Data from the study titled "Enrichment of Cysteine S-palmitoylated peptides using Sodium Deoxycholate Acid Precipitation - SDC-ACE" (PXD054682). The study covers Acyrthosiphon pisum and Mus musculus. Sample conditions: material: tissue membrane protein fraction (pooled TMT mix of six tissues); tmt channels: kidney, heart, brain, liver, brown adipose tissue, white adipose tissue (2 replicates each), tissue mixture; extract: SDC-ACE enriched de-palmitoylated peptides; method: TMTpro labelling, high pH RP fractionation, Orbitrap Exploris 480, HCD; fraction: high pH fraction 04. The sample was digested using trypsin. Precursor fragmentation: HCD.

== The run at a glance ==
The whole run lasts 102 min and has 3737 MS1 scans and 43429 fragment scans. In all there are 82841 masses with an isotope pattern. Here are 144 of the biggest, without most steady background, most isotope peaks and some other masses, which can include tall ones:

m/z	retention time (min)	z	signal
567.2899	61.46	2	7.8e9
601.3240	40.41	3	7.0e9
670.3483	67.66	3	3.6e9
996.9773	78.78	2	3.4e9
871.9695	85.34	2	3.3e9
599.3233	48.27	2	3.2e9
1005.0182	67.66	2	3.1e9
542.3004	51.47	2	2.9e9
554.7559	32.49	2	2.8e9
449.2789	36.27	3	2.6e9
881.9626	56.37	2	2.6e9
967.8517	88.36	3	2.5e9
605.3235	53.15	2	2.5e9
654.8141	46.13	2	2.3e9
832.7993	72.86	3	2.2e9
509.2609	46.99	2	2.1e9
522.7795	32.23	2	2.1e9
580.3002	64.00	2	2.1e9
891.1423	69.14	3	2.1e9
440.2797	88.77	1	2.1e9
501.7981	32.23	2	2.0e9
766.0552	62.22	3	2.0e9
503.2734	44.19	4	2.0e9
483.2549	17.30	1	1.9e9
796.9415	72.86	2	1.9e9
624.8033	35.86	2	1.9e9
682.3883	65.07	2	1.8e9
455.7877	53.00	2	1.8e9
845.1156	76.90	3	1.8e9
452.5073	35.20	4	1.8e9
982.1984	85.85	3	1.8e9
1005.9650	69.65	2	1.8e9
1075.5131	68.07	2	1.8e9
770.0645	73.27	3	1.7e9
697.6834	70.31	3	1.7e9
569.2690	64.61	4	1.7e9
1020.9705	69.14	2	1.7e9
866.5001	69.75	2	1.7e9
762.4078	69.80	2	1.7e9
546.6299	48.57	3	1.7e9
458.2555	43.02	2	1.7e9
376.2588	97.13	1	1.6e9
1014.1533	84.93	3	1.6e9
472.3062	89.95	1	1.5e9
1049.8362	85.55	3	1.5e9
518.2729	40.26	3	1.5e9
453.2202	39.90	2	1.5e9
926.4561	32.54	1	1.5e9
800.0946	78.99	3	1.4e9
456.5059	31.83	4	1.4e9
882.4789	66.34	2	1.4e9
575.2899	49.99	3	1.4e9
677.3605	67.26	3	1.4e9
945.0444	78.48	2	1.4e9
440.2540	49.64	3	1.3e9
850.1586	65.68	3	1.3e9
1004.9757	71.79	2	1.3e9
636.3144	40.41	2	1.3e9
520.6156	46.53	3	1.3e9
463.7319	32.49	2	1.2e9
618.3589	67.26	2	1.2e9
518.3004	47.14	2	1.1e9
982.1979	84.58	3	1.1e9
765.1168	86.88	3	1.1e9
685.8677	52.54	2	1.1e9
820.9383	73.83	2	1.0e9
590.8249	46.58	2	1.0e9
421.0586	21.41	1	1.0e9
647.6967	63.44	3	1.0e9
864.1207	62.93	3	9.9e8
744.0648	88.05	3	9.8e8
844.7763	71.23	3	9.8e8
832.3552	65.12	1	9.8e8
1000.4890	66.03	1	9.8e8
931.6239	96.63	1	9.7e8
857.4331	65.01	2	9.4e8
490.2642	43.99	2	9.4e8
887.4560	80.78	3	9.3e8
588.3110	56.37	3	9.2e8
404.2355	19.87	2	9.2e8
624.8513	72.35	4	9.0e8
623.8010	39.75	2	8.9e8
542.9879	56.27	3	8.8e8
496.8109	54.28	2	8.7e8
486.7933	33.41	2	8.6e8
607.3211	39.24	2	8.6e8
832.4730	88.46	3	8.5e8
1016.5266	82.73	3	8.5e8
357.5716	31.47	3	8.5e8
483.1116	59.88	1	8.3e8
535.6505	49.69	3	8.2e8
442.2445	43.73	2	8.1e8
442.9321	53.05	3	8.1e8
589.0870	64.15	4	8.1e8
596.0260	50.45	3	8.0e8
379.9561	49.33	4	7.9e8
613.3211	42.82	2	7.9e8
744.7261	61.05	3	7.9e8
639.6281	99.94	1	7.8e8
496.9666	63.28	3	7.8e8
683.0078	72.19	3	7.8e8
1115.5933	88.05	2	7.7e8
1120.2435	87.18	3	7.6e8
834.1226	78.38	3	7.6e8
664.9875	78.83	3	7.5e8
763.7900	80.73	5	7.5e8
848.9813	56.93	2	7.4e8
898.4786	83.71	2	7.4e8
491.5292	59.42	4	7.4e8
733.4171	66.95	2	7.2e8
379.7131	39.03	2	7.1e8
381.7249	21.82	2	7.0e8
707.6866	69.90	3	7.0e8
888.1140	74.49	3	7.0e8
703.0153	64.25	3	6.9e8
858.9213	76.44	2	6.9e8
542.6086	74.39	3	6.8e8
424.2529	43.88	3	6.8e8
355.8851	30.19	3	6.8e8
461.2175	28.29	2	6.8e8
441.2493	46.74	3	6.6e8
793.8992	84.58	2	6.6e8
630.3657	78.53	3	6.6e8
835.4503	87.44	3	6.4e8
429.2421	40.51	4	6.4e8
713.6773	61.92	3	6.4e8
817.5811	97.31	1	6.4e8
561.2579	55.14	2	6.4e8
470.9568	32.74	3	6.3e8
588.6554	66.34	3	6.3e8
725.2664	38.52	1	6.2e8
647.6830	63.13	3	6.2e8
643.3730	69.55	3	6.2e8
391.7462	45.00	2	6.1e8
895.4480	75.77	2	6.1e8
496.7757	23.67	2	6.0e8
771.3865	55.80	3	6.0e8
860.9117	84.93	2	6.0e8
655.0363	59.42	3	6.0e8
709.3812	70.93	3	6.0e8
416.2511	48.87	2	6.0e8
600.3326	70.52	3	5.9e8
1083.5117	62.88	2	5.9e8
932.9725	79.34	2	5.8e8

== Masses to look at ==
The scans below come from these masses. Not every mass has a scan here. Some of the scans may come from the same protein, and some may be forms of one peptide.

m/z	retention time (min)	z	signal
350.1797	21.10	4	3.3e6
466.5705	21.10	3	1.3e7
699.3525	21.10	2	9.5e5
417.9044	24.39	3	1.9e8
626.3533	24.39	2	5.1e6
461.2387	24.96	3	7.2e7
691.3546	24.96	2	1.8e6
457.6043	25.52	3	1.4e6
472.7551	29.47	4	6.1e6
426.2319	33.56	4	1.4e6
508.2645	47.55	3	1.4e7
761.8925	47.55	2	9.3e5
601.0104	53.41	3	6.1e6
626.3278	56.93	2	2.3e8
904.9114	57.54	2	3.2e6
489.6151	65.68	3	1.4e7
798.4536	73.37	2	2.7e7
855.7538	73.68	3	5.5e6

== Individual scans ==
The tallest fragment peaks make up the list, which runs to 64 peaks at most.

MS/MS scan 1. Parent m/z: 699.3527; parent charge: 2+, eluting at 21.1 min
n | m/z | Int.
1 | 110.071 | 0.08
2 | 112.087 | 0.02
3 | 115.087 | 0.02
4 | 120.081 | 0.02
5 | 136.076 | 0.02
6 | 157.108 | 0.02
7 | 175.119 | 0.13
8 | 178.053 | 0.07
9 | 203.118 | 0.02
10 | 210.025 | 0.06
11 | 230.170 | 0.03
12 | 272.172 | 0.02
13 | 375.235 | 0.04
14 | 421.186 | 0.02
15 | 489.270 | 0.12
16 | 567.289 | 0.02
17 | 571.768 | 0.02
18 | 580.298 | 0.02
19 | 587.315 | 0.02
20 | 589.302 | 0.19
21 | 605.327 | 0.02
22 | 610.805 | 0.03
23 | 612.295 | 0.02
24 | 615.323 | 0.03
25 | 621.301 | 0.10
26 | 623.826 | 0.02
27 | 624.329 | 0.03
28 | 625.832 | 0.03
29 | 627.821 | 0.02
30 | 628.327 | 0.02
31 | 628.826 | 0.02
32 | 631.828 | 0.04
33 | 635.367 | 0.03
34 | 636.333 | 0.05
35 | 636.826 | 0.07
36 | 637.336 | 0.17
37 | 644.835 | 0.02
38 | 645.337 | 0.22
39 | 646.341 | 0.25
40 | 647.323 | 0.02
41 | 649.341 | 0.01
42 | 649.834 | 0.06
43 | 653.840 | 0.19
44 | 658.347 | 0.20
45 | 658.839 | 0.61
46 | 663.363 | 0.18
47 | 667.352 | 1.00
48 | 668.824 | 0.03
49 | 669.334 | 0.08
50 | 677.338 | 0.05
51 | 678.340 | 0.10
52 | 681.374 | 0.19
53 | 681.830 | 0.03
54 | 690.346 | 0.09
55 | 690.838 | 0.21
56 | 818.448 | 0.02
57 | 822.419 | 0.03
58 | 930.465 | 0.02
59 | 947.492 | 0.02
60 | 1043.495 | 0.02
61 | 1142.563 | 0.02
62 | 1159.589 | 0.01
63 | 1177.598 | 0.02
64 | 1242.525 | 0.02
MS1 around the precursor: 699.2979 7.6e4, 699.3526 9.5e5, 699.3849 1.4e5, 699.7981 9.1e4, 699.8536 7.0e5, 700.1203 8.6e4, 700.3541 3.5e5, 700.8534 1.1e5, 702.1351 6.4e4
Top hit: M[+15.9949]FREGRTETVR (strong)
From: Carnitine O-palmitoyltransferase 1, muscle isoform (Cpt1b, Q924X2)
Assignments: {"667.352": "precursor-CH4SO^2", "690.838": "precursor-NH3^2", "175.119": "y1", "690.346": "precursor-H2O^2", "375.235": "y3", "625.832": "y10^2", "605.327": "y5", "947.492": "y8", "157.108": "y1-H2O", "818.448": "y7", "120.081": "imm F", "587.315": "y5-H2O", "112.087": "imm R-NH3", "930.465": "y8-NH3", "612.295": "b10^2", "1159.589": "b10-CH4SO"}

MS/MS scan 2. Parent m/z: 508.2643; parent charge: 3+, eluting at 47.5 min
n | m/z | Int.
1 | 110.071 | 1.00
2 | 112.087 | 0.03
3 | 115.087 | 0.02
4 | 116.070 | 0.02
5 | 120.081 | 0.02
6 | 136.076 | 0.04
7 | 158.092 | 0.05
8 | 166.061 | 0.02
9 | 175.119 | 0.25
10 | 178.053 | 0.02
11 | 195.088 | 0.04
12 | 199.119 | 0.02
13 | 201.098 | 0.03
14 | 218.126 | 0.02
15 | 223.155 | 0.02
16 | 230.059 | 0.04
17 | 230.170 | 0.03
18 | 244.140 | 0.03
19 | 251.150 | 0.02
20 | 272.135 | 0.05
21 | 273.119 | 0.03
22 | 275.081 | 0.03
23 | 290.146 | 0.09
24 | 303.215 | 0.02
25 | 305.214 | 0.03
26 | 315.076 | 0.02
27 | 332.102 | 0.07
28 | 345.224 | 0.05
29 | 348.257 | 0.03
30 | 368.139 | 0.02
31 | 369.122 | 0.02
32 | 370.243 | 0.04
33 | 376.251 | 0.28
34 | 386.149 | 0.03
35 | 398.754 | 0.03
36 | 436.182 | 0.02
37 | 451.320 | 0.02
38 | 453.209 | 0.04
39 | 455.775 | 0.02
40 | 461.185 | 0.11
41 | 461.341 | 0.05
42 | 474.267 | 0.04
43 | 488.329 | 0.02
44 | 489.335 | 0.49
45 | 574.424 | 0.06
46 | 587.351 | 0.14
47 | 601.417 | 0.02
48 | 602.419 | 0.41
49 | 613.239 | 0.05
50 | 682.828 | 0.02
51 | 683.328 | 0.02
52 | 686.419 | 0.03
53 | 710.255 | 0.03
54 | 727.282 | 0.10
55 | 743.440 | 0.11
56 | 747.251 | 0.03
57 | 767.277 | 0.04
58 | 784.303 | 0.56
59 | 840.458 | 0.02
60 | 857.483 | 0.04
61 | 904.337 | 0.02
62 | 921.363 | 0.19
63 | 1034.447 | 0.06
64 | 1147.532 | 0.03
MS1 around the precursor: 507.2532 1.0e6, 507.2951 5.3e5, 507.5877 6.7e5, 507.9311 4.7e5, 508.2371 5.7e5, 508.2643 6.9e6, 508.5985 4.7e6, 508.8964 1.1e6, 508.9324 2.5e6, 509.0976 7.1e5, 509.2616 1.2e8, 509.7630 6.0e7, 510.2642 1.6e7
Top hit: [+304.2071]-ALLHGNC[+57.0215]YN[+0.9840]R (very strong)
From: Carnitine O-palmitoyltransferase 1, muscle isoform (Cpt1b, Q924X2)
Assignments: {"110.071": "imm H", "784.303": "y6", "489.335": "b2", "602.419": "b3", "376.251": "b1", "175.119": "y1", "921.363": "y7", "461.185": "y7^2", "727.282": "y5", "290.146": "y2", "332.102": "internal GNC[+57.0215]", "574.424": "a3", "1034.447": "y8", "613.239": "y4", "461.341": "a2", "158.092": "y1-NH3", "272.135": "y2-H2O", "767.277": "y6-NH3", "136.076": "imm Y", "195.088": "internal HG", "370.243": "b4^2", "453.209": "y3", "273.119": "y2-NH3", "348.257": "a1", "305.214": "intact tag", "1147.532": "y9", "112.087": "imm R-NH3", "710.255": "y5-NH3", "275.081": "internal NC[+57.0215]", "398.754": "b5^2", "904.337": "y7-NH3", "455.775": "b6^2", "251.150": "internal LH", "436.182": "y3-NH3", "223.155": "internal LH-CO"}

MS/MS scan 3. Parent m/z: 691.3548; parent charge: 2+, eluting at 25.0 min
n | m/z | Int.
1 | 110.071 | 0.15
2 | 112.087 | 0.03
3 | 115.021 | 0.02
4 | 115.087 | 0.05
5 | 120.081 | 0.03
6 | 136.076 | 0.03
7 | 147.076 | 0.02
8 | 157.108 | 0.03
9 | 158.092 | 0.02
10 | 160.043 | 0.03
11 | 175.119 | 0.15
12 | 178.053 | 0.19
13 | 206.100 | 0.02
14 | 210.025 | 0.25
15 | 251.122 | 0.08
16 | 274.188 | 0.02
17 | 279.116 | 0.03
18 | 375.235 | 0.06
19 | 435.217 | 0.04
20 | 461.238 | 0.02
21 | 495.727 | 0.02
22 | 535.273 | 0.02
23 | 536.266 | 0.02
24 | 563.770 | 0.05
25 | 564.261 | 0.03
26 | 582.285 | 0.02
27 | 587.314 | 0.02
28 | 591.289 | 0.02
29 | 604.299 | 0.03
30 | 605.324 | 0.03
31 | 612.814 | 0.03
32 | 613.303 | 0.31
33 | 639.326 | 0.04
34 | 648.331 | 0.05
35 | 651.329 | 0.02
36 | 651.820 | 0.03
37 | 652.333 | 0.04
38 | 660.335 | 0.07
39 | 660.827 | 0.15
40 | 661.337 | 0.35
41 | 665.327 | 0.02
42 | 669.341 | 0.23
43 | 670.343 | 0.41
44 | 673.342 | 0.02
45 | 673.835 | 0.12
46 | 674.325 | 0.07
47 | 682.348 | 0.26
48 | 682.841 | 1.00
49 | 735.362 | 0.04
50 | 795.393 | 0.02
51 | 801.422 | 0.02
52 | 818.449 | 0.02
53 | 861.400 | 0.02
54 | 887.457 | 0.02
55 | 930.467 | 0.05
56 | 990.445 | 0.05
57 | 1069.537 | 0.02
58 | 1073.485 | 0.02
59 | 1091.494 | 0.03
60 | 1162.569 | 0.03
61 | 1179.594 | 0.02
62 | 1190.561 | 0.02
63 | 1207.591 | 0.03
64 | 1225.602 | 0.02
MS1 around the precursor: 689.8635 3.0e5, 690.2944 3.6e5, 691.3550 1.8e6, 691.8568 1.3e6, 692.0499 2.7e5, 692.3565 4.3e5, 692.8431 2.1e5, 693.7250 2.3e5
Against scan 1, the neutral mass is about 16.00 Da lighter. The peaks in common include that scan's y1, y3, y5 and y7. Shifted by that mass, divided by the ion's charge: that scan's b10^2 to 604.299.
Top hit: MFREGRTETVR (very strong)
From: Carnitine O-palmitoyltransferase 1, muscle isoform (Cpt1b, Q924X2)
Assignments: {"682.841": "precursor-NH3^2", "682.348": "precursor-H2O^2", "175.119": "y1", "251.122": "a2", "375.235": "y3", "930.467": "y8-NH3", "990.445": "b8-NH3", "435.217": "b3", "604.299": "b10^2", "605.324": "y5", "120.081": "imm F", "1091.494": "b9-NH3", "112.087": "imm R-NH3", "564.261": "b4", "157.108": "y1-H2O", "1207.591": "b10", "279.116": "b2", "801.422": "y7-NH3", "158.092": "y1-NH3", "1190.561": "b10-NH3", "587.314": "y5-H2O", "1179.594": "a10", "536.266": "a4", "818.449": "y7", "495.727": "b8-NH3^2", "274.188": "y2", "861.400": "b7-NH3"}

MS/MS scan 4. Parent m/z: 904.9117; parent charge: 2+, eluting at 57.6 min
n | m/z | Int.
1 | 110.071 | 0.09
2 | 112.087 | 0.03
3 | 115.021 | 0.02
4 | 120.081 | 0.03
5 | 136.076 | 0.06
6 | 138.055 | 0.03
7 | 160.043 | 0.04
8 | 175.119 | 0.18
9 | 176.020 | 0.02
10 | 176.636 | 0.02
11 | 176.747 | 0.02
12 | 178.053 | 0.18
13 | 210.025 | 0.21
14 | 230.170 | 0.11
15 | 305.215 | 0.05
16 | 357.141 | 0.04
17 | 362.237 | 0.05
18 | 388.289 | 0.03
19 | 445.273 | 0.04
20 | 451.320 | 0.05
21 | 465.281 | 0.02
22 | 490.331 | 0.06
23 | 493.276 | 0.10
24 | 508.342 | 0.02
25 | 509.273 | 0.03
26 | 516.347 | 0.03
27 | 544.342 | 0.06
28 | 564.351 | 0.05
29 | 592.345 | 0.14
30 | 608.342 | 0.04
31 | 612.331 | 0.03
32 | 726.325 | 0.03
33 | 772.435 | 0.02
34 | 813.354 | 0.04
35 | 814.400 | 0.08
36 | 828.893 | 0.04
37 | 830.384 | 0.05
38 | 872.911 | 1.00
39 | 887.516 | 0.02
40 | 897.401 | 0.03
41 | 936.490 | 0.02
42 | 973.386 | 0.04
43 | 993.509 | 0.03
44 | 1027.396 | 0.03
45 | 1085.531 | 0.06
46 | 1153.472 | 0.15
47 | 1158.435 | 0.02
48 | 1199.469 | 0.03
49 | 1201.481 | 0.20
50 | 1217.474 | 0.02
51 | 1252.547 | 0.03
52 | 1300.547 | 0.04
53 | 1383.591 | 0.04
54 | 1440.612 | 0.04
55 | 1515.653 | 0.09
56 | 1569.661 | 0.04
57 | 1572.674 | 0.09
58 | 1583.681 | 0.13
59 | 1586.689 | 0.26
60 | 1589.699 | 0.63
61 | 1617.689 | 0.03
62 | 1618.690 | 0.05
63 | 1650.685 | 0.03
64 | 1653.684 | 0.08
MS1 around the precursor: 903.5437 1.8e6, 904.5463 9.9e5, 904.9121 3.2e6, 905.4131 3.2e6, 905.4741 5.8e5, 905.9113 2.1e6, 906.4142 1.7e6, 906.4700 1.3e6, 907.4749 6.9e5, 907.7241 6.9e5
Top hit: [+304.2071]-GMVPM[+15.9949]C[+57.0215]SYQMER (weak); or [+304.2071]-GM[+15.9949]VPMC[+57.0215]SYQMER (weak)
Localization is not certain.
From: Carnitine O-palmitoyltransferase 1, muscle isoform (Cpt1b, Q924X2)
Assignments (first sequence): {"872.911": "precursor-CH4SO^2", "175.119": "y1", "1153.472": "y9-CH4SO", "592.345": "b3", "493.276": "b2", "136.076": "imm Y", "564.351": "a3", "362.237": "b1", "305.215": "intact tag", "973.386": "y7", "1383.591": "y11-CH4SO", "813.354": "y6", "1199.469": "y9-H2O", "1252.547": "y10-CH4SO", "112.087": "imm R-NH3", "726.325": "y5", "1217.474": "y9", "772.435": "b5-CH4SO", "465.281": "a2"}

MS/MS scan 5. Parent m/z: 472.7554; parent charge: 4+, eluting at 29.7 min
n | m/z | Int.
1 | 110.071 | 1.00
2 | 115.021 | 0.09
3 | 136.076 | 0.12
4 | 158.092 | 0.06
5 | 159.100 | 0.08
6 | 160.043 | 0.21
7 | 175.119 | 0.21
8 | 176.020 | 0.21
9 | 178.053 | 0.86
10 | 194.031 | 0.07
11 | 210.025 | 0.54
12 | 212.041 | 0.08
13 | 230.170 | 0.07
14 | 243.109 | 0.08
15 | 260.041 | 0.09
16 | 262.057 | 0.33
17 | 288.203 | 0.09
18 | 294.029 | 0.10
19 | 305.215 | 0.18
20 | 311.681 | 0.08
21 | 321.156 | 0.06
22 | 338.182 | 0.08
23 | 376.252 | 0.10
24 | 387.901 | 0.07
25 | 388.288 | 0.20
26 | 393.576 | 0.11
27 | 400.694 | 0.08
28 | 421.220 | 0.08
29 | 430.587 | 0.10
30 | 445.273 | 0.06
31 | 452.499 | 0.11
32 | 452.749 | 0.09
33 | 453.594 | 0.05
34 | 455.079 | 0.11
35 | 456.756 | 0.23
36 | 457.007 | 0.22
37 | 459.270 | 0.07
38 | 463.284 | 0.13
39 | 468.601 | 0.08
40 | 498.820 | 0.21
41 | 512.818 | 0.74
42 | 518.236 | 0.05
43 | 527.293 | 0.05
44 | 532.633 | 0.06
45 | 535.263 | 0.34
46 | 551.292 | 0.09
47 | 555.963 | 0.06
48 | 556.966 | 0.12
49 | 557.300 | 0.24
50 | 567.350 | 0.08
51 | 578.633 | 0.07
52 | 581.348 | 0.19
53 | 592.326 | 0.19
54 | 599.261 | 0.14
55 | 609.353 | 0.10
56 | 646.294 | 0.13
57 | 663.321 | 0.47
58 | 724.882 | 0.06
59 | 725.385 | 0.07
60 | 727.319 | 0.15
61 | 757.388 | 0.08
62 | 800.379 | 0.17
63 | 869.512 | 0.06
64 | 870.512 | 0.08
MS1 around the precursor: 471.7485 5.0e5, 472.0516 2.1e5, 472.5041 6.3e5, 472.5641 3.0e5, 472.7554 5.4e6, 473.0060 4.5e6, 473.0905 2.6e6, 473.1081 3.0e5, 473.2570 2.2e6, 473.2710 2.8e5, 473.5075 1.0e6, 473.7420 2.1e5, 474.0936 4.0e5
Top hit: [+304.2071]-ASEK[+304.2071]HQNM[+15.9949]YR (very strong)
From: Carnitine O-palmitoyltransferase 1, muscle isoform (Cpt1b, Q924X2)
Assignments: {"110.071": "imm H", "512.818": "b4^2", "663.321": "y5-CH4SO", "535.263": "y4-CH4SO", "456.756": "precursor-CH4SO^4", "457.007": "precursor-CH4SO^4 isotope", "175.119": "y1", "592.326": "b3", "581.348": "b5^2", "305.215": "intact tag", "800.379": "y6-CH4SO", "727.319": "y5", "599.261": "y4", "463.284": "b2", "136.076": "imm Y", "376.252": "b1", "430.587": "b6^3", "421.220": "y3-CH4SO", "338.182": "y2", "468.601": "b7^3", "387.901": "b5^3", "158.092": "y1-NH3", "321.156": "y2-NH3", "445.273": "b2-H2O"}

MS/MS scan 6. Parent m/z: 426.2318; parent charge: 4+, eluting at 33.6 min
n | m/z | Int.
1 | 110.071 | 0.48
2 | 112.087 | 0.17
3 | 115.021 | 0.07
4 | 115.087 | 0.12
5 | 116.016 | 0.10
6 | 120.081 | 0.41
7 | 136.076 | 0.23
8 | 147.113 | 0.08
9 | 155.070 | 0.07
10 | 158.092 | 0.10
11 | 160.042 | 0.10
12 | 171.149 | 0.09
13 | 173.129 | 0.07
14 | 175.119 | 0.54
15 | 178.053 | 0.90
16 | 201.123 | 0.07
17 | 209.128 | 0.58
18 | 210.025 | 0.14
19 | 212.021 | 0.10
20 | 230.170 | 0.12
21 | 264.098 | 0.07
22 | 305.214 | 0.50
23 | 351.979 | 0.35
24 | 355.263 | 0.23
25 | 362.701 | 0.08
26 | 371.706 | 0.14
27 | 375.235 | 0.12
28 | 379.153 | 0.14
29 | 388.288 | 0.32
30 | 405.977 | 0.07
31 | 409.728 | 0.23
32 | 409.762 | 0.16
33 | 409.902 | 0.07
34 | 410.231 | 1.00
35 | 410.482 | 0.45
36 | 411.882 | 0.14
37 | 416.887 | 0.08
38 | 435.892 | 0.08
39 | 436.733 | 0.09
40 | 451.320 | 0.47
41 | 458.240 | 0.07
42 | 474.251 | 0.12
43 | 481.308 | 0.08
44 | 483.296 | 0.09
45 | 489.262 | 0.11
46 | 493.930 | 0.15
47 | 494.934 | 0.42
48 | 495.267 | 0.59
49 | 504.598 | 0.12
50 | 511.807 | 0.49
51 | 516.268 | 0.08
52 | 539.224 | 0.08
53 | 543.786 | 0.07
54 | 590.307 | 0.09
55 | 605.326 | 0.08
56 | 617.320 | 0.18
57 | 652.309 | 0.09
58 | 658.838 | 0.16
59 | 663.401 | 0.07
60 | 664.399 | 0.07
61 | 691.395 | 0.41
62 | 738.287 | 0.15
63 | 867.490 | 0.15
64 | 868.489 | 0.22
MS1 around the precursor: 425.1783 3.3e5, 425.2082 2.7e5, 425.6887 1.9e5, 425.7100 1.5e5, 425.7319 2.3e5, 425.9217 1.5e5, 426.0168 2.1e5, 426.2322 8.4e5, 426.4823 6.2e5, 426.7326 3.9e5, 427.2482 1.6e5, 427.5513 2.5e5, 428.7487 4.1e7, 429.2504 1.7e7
Compared with scan 1, this peptide measures about 304.21 Da heavier. Shared peaks include that scan's y1, y3 and y5.
Top hit: [+304.2071]-M[+15.9949]FREGRTETVR (strong)
From: Carnitine O-palmitoyltransferase 1, muscle isoform (Cpt1b, Q924X2)
Assignments: {"410.231": "precursor-CH4SO^4", "175.119": "y1", "305.214": "intact tag", "410.482": "precursor-CH4SO^4 isotope", "120.081": "imm F", "409.728": "y7^2", "617.320": "y10-NH3^2", "112.087": "imm R-NH3", "375.235": "y3", "474.251": "y8^2", "158.092": "y1-NH3", "605.326": "y5", "543.786": "y9-NH3^2"}

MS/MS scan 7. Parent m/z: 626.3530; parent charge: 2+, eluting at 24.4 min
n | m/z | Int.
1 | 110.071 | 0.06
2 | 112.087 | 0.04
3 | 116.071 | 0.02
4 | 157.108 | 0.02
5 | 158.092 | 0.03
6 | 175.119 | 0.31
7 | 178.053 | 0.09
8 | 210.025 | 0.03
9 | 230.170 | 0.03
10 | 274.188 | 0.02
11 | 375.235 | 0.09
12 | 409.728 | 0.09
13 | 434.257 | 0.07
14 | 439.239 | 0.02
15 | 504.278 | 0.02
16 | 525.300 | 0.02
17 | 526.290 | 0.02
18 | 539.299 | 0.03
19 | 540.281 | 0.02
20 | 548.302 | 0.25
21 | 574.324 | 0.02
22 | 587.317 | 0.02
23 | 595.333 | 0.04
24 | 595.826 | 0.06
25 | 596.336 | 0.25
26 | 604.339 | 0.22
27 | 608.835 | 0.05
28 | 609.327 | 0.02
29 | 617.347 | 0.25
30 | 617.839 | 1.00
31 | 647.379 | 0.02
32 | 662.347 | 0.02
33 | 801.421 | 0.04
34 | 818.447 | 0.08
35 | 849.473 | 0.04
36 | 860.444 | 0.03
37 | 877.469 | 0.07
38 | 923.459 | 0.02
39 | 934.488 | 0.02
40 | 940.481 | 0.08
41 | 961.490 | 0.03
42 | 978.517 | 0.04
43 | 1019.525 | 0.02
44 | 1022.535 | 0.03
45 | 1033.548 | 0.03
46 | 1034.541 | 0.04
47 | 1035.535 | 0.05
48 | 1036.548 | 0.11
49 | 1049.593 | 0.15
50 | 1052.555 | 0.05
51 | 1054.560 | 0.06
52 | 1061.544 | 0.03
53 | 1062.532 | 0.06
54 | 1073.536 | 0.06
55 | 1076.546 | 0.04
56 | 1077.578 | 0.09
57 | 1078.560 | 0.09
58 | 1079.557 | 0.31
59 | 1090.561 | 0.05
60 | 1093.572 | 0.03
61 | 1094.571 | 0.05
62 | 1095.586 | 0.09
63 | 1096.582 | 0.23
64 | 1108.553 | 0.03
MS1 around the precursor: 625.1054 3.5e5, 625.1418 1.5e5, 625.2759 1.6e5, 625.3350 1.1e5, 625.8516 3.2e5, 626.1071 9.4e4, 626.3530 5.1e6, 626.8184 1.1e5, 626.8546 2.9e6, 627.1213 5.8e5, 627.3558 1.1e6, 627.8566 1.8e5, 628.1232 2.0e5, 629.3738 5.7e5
Relative to scan 3, this peptide measures about 130.00 Da lighter. Shared peaks include scan 3's y1, y2, y3 and y7. Shifted by that mass, divided by the ion's charge: scan 3's b4 to 434.257 (b1 here), b10 to 1077.578 (b7 here), b10^2 to 539.299 (b7^2 here).
Top hit: [+304.2071]-EGRTETVR (very strong)
From: Carnitine O-palmitoyltransferase 1, muscle isoform (Cpt1b, Q924X2) (or a close relative)
Assignments: {"617.839": "precursor-NH3^2", "175.119": "y1", "617.347": "precursor-H2O^2", "1049.593": "a7", "375.235": "y3", "409.728": "y7^2", "1077.578": "b7", "818.447": "y7", "434.257": "b1", "877.469": "b5", "978.517": "b6", "801.421": "y7-NH3", "849.473": "a5", "112.087": "imm R-NH3", "860.444": "b5-NH3", "539.299": "b7^2", "961.490": "b6-NH3", "158.092": "y1-NH3", "647.379": "b3", "274.188": "y2", "157.108": "y1-H2O", "587.317": "y5-H2O", "504.278": "y4", "439.239": "b5^2"}

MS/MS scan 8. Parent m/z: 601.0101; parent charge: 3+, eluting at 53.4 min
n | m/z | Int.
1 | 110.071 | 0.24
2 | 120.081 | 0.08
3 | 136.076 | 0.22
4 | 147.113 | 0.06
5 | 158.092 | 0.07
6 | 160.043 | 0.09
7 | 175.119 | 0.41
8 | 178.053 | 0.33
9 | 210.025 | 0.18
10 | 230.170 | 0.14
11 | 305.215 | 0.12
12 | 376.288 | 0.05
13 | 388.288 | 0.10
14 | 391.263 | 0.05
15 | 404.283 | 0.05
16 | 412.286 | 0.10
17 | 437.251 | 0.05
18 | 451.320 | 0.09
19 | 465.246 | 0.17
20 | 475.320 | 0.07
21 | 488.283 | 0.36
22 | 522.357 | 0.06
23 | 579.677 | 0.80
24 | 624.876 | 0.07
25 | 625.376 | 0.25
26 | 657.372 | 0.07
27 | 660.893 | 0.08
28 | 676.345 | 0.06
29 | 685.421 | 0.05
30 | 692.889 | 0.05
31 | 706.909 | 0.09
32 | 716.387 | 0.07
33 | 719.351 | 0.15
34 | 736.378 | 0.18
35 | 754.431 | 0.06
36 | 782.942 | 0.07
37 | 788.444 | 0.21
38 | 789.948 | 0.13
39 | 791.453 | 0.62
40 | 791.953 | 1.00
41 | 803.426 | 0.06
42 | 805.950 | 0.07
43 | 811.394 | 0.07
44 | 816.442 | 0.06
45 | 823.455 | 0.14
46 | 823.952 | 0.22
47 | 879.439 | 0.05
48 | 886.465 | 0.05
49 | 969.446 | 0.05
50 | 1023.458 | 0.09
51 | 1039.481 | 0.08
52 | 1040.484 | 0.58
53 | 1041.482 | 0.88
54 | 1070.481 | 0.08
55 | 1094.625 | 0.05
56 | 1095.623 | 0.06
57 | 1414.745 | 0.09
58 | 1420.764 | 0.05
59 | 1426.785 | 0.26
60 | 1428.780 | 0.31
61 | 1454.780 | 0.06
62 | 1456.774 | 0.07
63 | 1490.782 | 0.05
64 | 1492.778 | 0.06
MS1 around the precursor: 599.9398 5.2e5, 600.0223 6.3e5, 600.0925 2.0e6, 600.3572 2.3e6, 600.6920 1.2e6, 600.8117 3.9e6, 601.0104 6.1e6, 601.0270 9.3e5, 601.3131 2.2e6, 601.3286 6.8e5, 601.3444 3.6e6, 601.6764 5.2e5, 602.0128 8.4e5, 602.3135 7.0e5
Top hit: [+304.2071]-NK[+304.2071]M[+15.9949]SLDAIER (strong)
From: Carnitine O-palmitoyltransferase 1, muscle isoform (Cpt1b, Q924X2)
Assignments: {"579.677": "precursor-CH4SO^3", "175.119": "y1", "488.283": "y4", "305.215": "intact tag", "716.387": "y6", "657.372": "b6^2", "158.092": "y1-NH3", "803.426": "y7", "391.263": "a1", "886.465": "y8-CH4SO", "692.889": "b7^2"}

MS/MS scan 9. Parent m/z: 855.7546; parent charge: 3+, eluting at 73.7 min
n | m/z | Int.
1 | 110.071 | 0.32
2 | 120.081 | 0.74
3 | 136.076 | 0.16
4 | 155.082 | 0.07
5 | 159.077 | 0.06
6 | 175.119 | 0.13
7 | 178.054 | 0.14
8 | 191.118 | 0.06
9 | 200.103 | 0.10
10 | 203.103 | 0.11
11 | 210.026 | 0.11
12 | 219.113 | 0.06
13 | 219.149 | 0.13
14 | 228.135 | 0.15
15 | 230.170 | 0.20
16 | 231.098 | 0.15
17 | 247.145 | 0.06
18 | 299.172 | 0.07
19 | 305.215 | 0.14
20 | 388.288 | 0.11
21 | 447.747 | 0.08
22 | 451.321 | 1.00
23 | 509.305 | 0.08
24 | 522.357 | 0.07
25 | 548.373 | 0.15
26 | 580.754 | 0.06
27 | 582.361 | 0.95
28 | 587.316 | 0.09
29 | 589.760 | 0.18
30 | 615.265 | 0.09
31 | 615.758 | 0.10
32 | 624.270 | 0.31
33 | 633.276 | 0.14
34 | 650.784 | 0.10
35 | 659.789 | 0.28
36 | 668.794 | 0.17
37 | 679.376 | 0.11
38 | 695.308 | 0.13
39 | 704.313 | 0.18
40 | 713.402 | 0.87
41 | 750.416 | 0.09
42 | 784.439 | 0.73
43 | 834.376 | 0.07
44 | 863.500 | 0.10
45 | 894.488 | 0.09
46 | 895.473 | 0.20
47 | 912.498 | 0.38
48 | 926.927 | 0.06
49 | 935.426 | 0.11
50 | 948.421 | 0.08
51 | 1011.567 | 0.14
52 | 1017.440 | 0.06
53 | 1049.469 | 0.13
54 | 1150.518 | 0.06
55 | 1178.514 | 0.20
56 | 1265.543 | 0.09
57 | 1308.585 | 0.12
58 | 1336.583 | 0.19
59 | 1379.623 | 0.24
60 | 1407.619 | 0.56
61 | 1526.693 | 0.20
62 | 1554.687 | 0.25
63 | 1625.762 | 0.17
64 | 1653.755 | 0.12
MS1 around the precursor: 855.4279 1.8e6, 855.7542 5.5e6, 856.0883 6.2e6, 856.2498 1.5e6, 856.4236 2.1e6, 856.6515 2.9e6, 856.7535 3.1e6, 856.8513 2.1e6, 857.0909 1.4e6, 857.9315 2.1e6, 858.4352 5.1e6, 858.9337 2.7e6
Top hit: TETVRSC[+57.0215]TNESAAFVQAMMK[+304.2071] (very strong)
From: Carnitine O-palmitoyltransferase 1, muscle isoform (Cpt1b, Q924X2)
Assignments: {"451.321": "y1", "582.361": "y2", "713.402": "y3", "120.081": "imm F", "784.439": "y4", "1407.619": "b13", "912.498": "y5", "624.270": "b11-H2O^2", "659.789": "b12-H2O^2", "1554.687": "b14", "1379.623": "a13", "1178.514": "b10", "1526.693": "a14", "895.473": "y5-NH3", "1336.583": "b12", "589.760": "b10^2", "704.313": "b13^2", "668.794": "b12^2", "1625.762": "a15", "228.135": "internal VQ", "231.098": "b2", "1011.567": "y6", "633.276": "b11^2", "305.215": "intact tag", "1049.469": "b9", "219.149": "internal FV-CO", "695.308": "b13-H2O^2", "1308.585": "a12", "1653.755": "b15", "935.426": "b8", "203.103": "a2", "200.103": "internal QA", "1265.543": "b11", "587.316": "b5", "834.376": "b7", "299.172": "internal VQA", "1150.518": "a10", "219.113": "internal AF", "159.077": "internal SA", "580.754": "b10-H2O^2", "191.118": "internal AF-CO", "247.145": "internal FV", "926.927": "b17^2"}

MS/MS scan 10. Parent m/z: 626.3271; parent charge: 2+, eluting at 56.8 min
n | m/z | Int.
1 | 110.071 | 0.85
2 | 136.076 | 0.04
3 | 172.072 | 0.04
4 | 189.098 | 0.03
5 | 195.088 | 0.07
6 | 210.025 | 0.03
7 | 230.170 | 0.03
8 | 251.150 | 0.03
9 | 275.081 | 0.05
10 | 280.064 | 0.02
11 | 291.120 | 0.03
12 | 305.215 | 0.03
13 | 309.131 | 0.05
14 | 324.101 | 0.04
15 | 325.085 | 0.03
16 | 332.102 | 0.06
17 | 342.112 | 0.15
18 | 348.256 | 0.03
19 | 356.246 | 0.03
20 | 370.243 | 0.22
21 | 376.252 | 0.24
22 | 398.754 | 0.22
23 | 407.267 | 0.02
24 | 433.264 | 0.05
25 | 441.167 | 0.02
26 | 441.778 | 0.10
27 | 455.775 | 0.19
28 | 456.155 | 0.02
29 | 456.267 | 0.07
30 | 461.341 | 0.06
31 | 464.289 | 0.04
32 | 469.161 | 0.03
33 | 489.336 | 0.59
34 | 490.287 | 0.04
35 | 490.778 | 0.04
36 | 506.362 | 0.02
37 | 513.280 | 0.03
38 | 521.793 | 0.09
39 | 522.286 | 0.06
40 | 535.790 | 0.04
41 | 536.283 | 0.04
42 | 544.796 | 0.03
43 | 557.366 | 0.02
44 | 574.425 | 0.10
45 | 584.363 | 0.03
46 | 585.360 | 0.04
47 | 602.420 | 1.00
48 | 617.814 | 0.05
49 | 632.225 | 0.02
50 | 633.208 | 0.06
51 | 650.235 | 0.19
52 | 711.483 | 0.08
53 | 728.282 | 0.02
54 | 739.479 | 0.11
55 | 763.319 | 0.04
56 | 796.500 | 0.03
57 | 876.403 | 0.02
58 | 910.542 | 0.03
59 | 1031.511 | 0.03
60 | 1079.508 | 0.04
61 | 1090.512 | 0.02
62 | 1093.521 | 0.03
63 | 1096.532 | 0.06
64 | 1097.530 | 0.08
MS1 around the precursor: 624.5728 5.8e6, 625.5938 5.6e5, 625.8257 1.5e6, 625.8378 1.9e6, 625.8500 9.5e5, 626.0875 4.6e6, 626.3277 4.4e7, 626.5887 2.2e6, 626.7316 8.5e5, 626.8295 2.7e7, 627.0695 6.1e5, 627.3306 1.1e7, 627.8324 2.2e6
Relative to scan 2, this peptide measures about 271.13 Da lighter. Shared peaks include scan 2's b1, b2, b3, b4^2, b5^2 and b6^2. Shifted by that mass: scan 2's y4 to 342.112 (y2 here), y5 to 456.155 (y3 here), y7 to 650.235 (y5 here), y8 to 763.319 (y6 here), y9 to 876.403 (y7 here).
Top hit: [+304.2071]-ALLHGNC[+57.0215]Y (very strong)
From: Carnitine O-palmitoyltransferase 1, muscle isoform (Cpt1b, Q924X2)
Assignments: {"602.420": "b3", "110.071": "imm H", "489.336": "b2", "376.252": "b1", "398.754": "b5^2", "370.243": "b4^2", "650.235": "y5", "455.775": "b6^2", "342.112": "y2", "739.479": "b4", "574.425": "a3", "711.483": "a4", "195.088": "internal HG", "332.102": "internal GNC[+57.0215]", "633.208": "y5-NH3", "461.341": "a2", "309.131": "internal HGN", "275.081": "internal NC[+57.0215]", "617.814": "precursor-NH3^2", "535.790": "b7^2", "324.101": "y2-H2O", "136.076": "imm Y", "172.072": "internal GN", "763.319": "y6", "469.161": "internal HGNC[+57.0215]", "796.500": "b5", "251.150": "internal LH", "348.256": "a1", "910.542": "b6", "305.215": "intact tag", "876.403": "y7", "456.155": "y3"}

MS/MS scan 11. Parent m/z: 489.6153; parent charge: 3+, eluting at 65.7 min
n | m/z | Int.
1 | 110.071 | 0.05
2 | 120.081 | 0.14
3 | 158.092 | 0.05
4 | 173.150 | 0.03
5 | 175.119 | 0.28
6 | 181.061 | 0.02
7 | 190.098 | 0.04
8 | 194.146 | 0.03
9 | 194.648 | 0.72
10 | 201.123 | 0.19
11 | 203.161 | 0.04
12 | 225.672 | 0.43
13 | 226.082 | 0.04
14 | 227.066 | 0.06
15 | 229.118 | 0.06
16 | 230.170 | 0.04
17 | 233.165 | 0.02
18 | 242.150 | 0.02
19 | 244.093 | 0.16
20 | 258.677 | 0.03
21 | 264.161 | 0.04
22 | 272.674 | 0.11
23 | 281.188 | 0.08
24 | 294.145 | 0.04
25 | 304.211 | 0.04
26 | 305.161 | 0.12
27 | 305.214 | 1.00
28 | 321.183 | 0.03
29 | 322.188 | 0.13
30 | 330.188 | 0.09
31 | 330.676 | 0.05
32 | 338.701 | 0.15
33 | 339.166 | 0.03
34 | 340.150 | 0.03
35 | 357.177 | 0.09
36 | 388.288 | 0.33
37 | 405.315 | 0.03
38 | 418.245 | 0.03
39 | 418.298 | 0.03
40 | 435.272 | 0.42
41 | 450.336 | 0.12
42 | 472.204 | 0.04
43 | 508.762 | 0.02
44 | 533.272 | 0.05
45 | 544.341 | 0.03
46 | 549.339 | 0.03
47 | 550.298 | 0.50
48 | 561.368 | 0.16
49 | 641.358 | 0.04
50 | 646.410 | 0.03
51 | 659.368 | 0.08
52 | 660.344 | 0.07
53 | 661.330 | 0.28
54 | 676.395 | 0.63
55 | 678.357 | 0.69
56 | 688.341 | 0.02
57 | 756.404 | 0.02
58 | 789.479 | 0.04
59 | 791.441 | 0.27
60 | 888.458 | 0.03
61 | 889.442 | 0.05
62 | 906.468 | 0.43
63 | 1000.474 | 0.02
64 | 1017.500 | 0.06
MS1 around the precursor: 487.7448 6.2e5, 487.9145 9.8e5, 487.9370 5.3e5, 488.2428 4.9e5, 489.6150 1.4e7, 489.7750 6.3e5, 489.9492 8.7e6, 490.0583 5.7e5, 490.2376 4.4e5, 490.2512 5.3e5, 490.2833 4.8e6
Top hit: [+304.2071]-KQDLQDLFR (weak); or K[+304.2071]QDLQDLFR (weak)
Localization is not certain.
From: Carnitine O-palmitoyltransferase 1, muscle isoform (Cpt1b, Q924X2)
Assignments (first sequence): {"305.214": "intact tag", "678.357": "y5", "676.395": "b3", "550.298": "y4", "906.468": "y7", "435.272": "y3", "175.119": "y1", "661.330": "y5-NH3", "791.441": "y6", "201.123": "internal DL-CO", "244.093": "internal QD", "561.368": "b2", "338.701": "b3^2", "120.081": "imm F", "322.188": "y2", "305.161": "y2-NH3", "272.674": "b2-NH3^2", "330.188": "b3-NH3^2", "357.177": "internal QDL", "281.188": "b2^2", "659.368": "b3-NH3", "660.344": "y5-H2O", "1017.500": "y8-NH3", "229.118": "internal DL", "158.092": "y1-NH3", "889.442": "y7-NH3", "330.676": "y5-H2O^2", "533.272": "y4-NH3", "472.204": "internal DLQD", "789.479": "b4", "405.315": "a1", "418.245": "y3-NH3", "888.458": "y7-H2O", "544.341": "b2-NH3", "508.762": "y8-H2O^2", "242.150": "internal LQ"}

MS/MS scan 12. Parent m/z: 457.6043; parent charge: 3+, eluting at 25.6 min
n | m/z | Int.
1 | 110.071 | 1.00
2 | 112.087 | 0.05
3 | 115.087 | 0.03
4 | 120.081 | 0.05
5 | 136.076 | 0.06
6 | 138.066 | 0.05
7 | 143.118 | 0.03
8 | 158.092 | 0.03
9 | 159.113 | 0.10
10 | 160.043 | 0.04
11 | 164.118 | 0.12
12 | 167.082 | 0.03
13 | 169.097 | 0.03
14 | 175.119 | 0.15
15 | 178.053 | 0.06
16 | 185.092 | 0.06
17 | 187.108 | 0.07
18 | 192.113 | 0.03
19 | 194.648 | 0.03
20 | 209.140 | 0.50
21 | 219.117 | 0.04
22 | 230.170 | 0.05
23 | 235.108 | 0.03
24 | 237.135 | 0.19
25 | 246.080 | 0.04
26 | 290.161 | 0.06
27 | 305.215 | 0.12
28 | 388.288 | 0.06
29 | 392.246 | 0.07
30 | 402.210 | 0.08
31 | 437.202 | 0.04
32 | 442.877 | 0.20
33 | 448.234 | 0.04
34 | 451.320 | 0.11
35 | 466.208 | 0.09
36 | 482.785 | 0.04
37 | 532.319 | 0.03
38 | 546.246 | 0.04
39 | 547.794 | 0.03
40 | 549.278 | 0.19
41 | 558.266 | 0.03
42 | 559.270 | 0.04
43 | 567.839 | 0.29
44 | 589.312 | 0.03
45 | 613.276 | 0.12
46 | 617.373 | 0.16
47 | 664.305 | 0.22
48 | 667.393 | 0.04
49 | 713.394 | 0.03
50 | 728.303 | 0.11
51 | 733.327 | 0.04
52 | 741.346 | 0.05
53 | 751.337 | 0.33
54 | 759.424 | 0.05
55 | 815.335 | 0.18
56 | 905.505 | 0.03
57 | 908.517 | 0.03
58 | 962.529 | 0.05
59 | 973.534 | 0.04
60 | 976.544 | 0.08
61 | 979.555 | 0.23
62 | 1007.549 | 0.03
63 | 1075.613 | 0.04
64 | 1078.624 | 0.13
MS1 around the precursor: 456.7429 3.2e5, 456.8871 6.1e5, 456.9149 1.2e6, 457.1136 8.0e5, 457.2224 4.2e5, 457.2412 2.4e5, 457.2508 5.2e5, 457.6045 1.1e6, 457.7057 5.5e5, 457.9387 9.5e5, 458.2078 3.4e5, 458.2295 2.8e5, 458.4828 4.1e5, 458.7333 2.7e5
Top hit: HVAVYHK[+304.2071]GR (very strong)
From: Carnitine O-palmitoyltransferase 1, muscle isoform (Cpt1b, Q924X2)
Assignments: {"110.071": "imm H", "209.140": "a2", "567.839": "y7^2", "237.135": "b2", "617.373": "y8^2", "175.119": "y1", "305.215": "intact tag", "290.161": "b3-H2O", "136.076": "imm Y", "112.087": "imm R-NH3", "482.785": "y5^2", "158.092": "y1-NH3", "532.319": "y6^2"}

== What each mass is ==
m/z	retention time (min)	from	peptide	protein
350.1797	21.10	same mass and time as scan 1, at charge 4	M[+15.9949]FREGRTETVR	Cpt1b
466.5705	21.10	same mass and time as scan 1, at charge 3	M[+15.9949]FREGRTETVR	Cpt1b
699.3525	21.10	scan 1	M[+15.9949]FREGRTETVR	Cpt1b
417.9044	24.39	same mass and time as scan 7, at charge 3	[+304.2071]-EGRTETVR	Cpt1b (or a close relative)
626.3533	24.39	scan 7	[+304.2071]-EGRTETVR	Cpt1b (or a close relative)
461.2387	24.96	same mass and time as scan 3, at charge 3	MFREGRTETVR	Cpt1b
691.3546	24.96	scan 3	MFREGRTETVR	Cpt1b
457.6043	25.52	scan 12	HVAVYHK[+304.2071]GR	Cpt1b
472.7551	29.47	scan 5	[+304.2071]-ASEK[+304.2071]HQNM[+15.9949]YR	Cpt1b
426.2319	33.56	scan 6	[+304.2071]-M[+15.9949]FREGRTETVR	Cpt1b
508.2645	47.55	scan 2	[+304.2071]-ALLHGNC[+57.0215]YN[+0.9840]R	Cpt1b
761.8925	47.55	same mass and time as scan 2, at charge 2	[+304.2071]-ALLHGNC[+57.0215]YN[+0.9840]R	Cpt1b
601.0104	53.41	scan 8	[+304.2071]-NK[+304.2071]M[+15.9949]SLDAIER	Cpt1b
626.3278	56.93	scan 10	[+304.2071]-ALLHGNC[+57.0215]Y	Cpt1b
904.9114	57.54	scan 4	[+304.2071]-GMVPM[+15.9949]C[+57.0215]SYQMER (site uncertain)	Cpt1b
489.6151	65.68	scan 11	[+304.2071]-KQDLQDLFR (site uncertain)	Cpt1b
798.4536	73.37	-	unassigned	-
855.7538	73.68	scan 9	TETVRSC[+57.0215]TNESAAFVQAMMK[+304.2071]	Cpt1b

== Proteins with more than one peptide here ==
- Scans 1, 2, 3, 4, 5, 6, 7, 8, 9, 10, 11 and 12: 10 peptides of Carnitine O-palmitoyltransferase 1, muscle isoform (Cpt1b, Q924X2). These scans cover residues 300-311, 334-342, 405-414, 442-451, 596-621, 626-634 and 636-645 of its 772 residues. 1 of the peptides could also come from a close relative.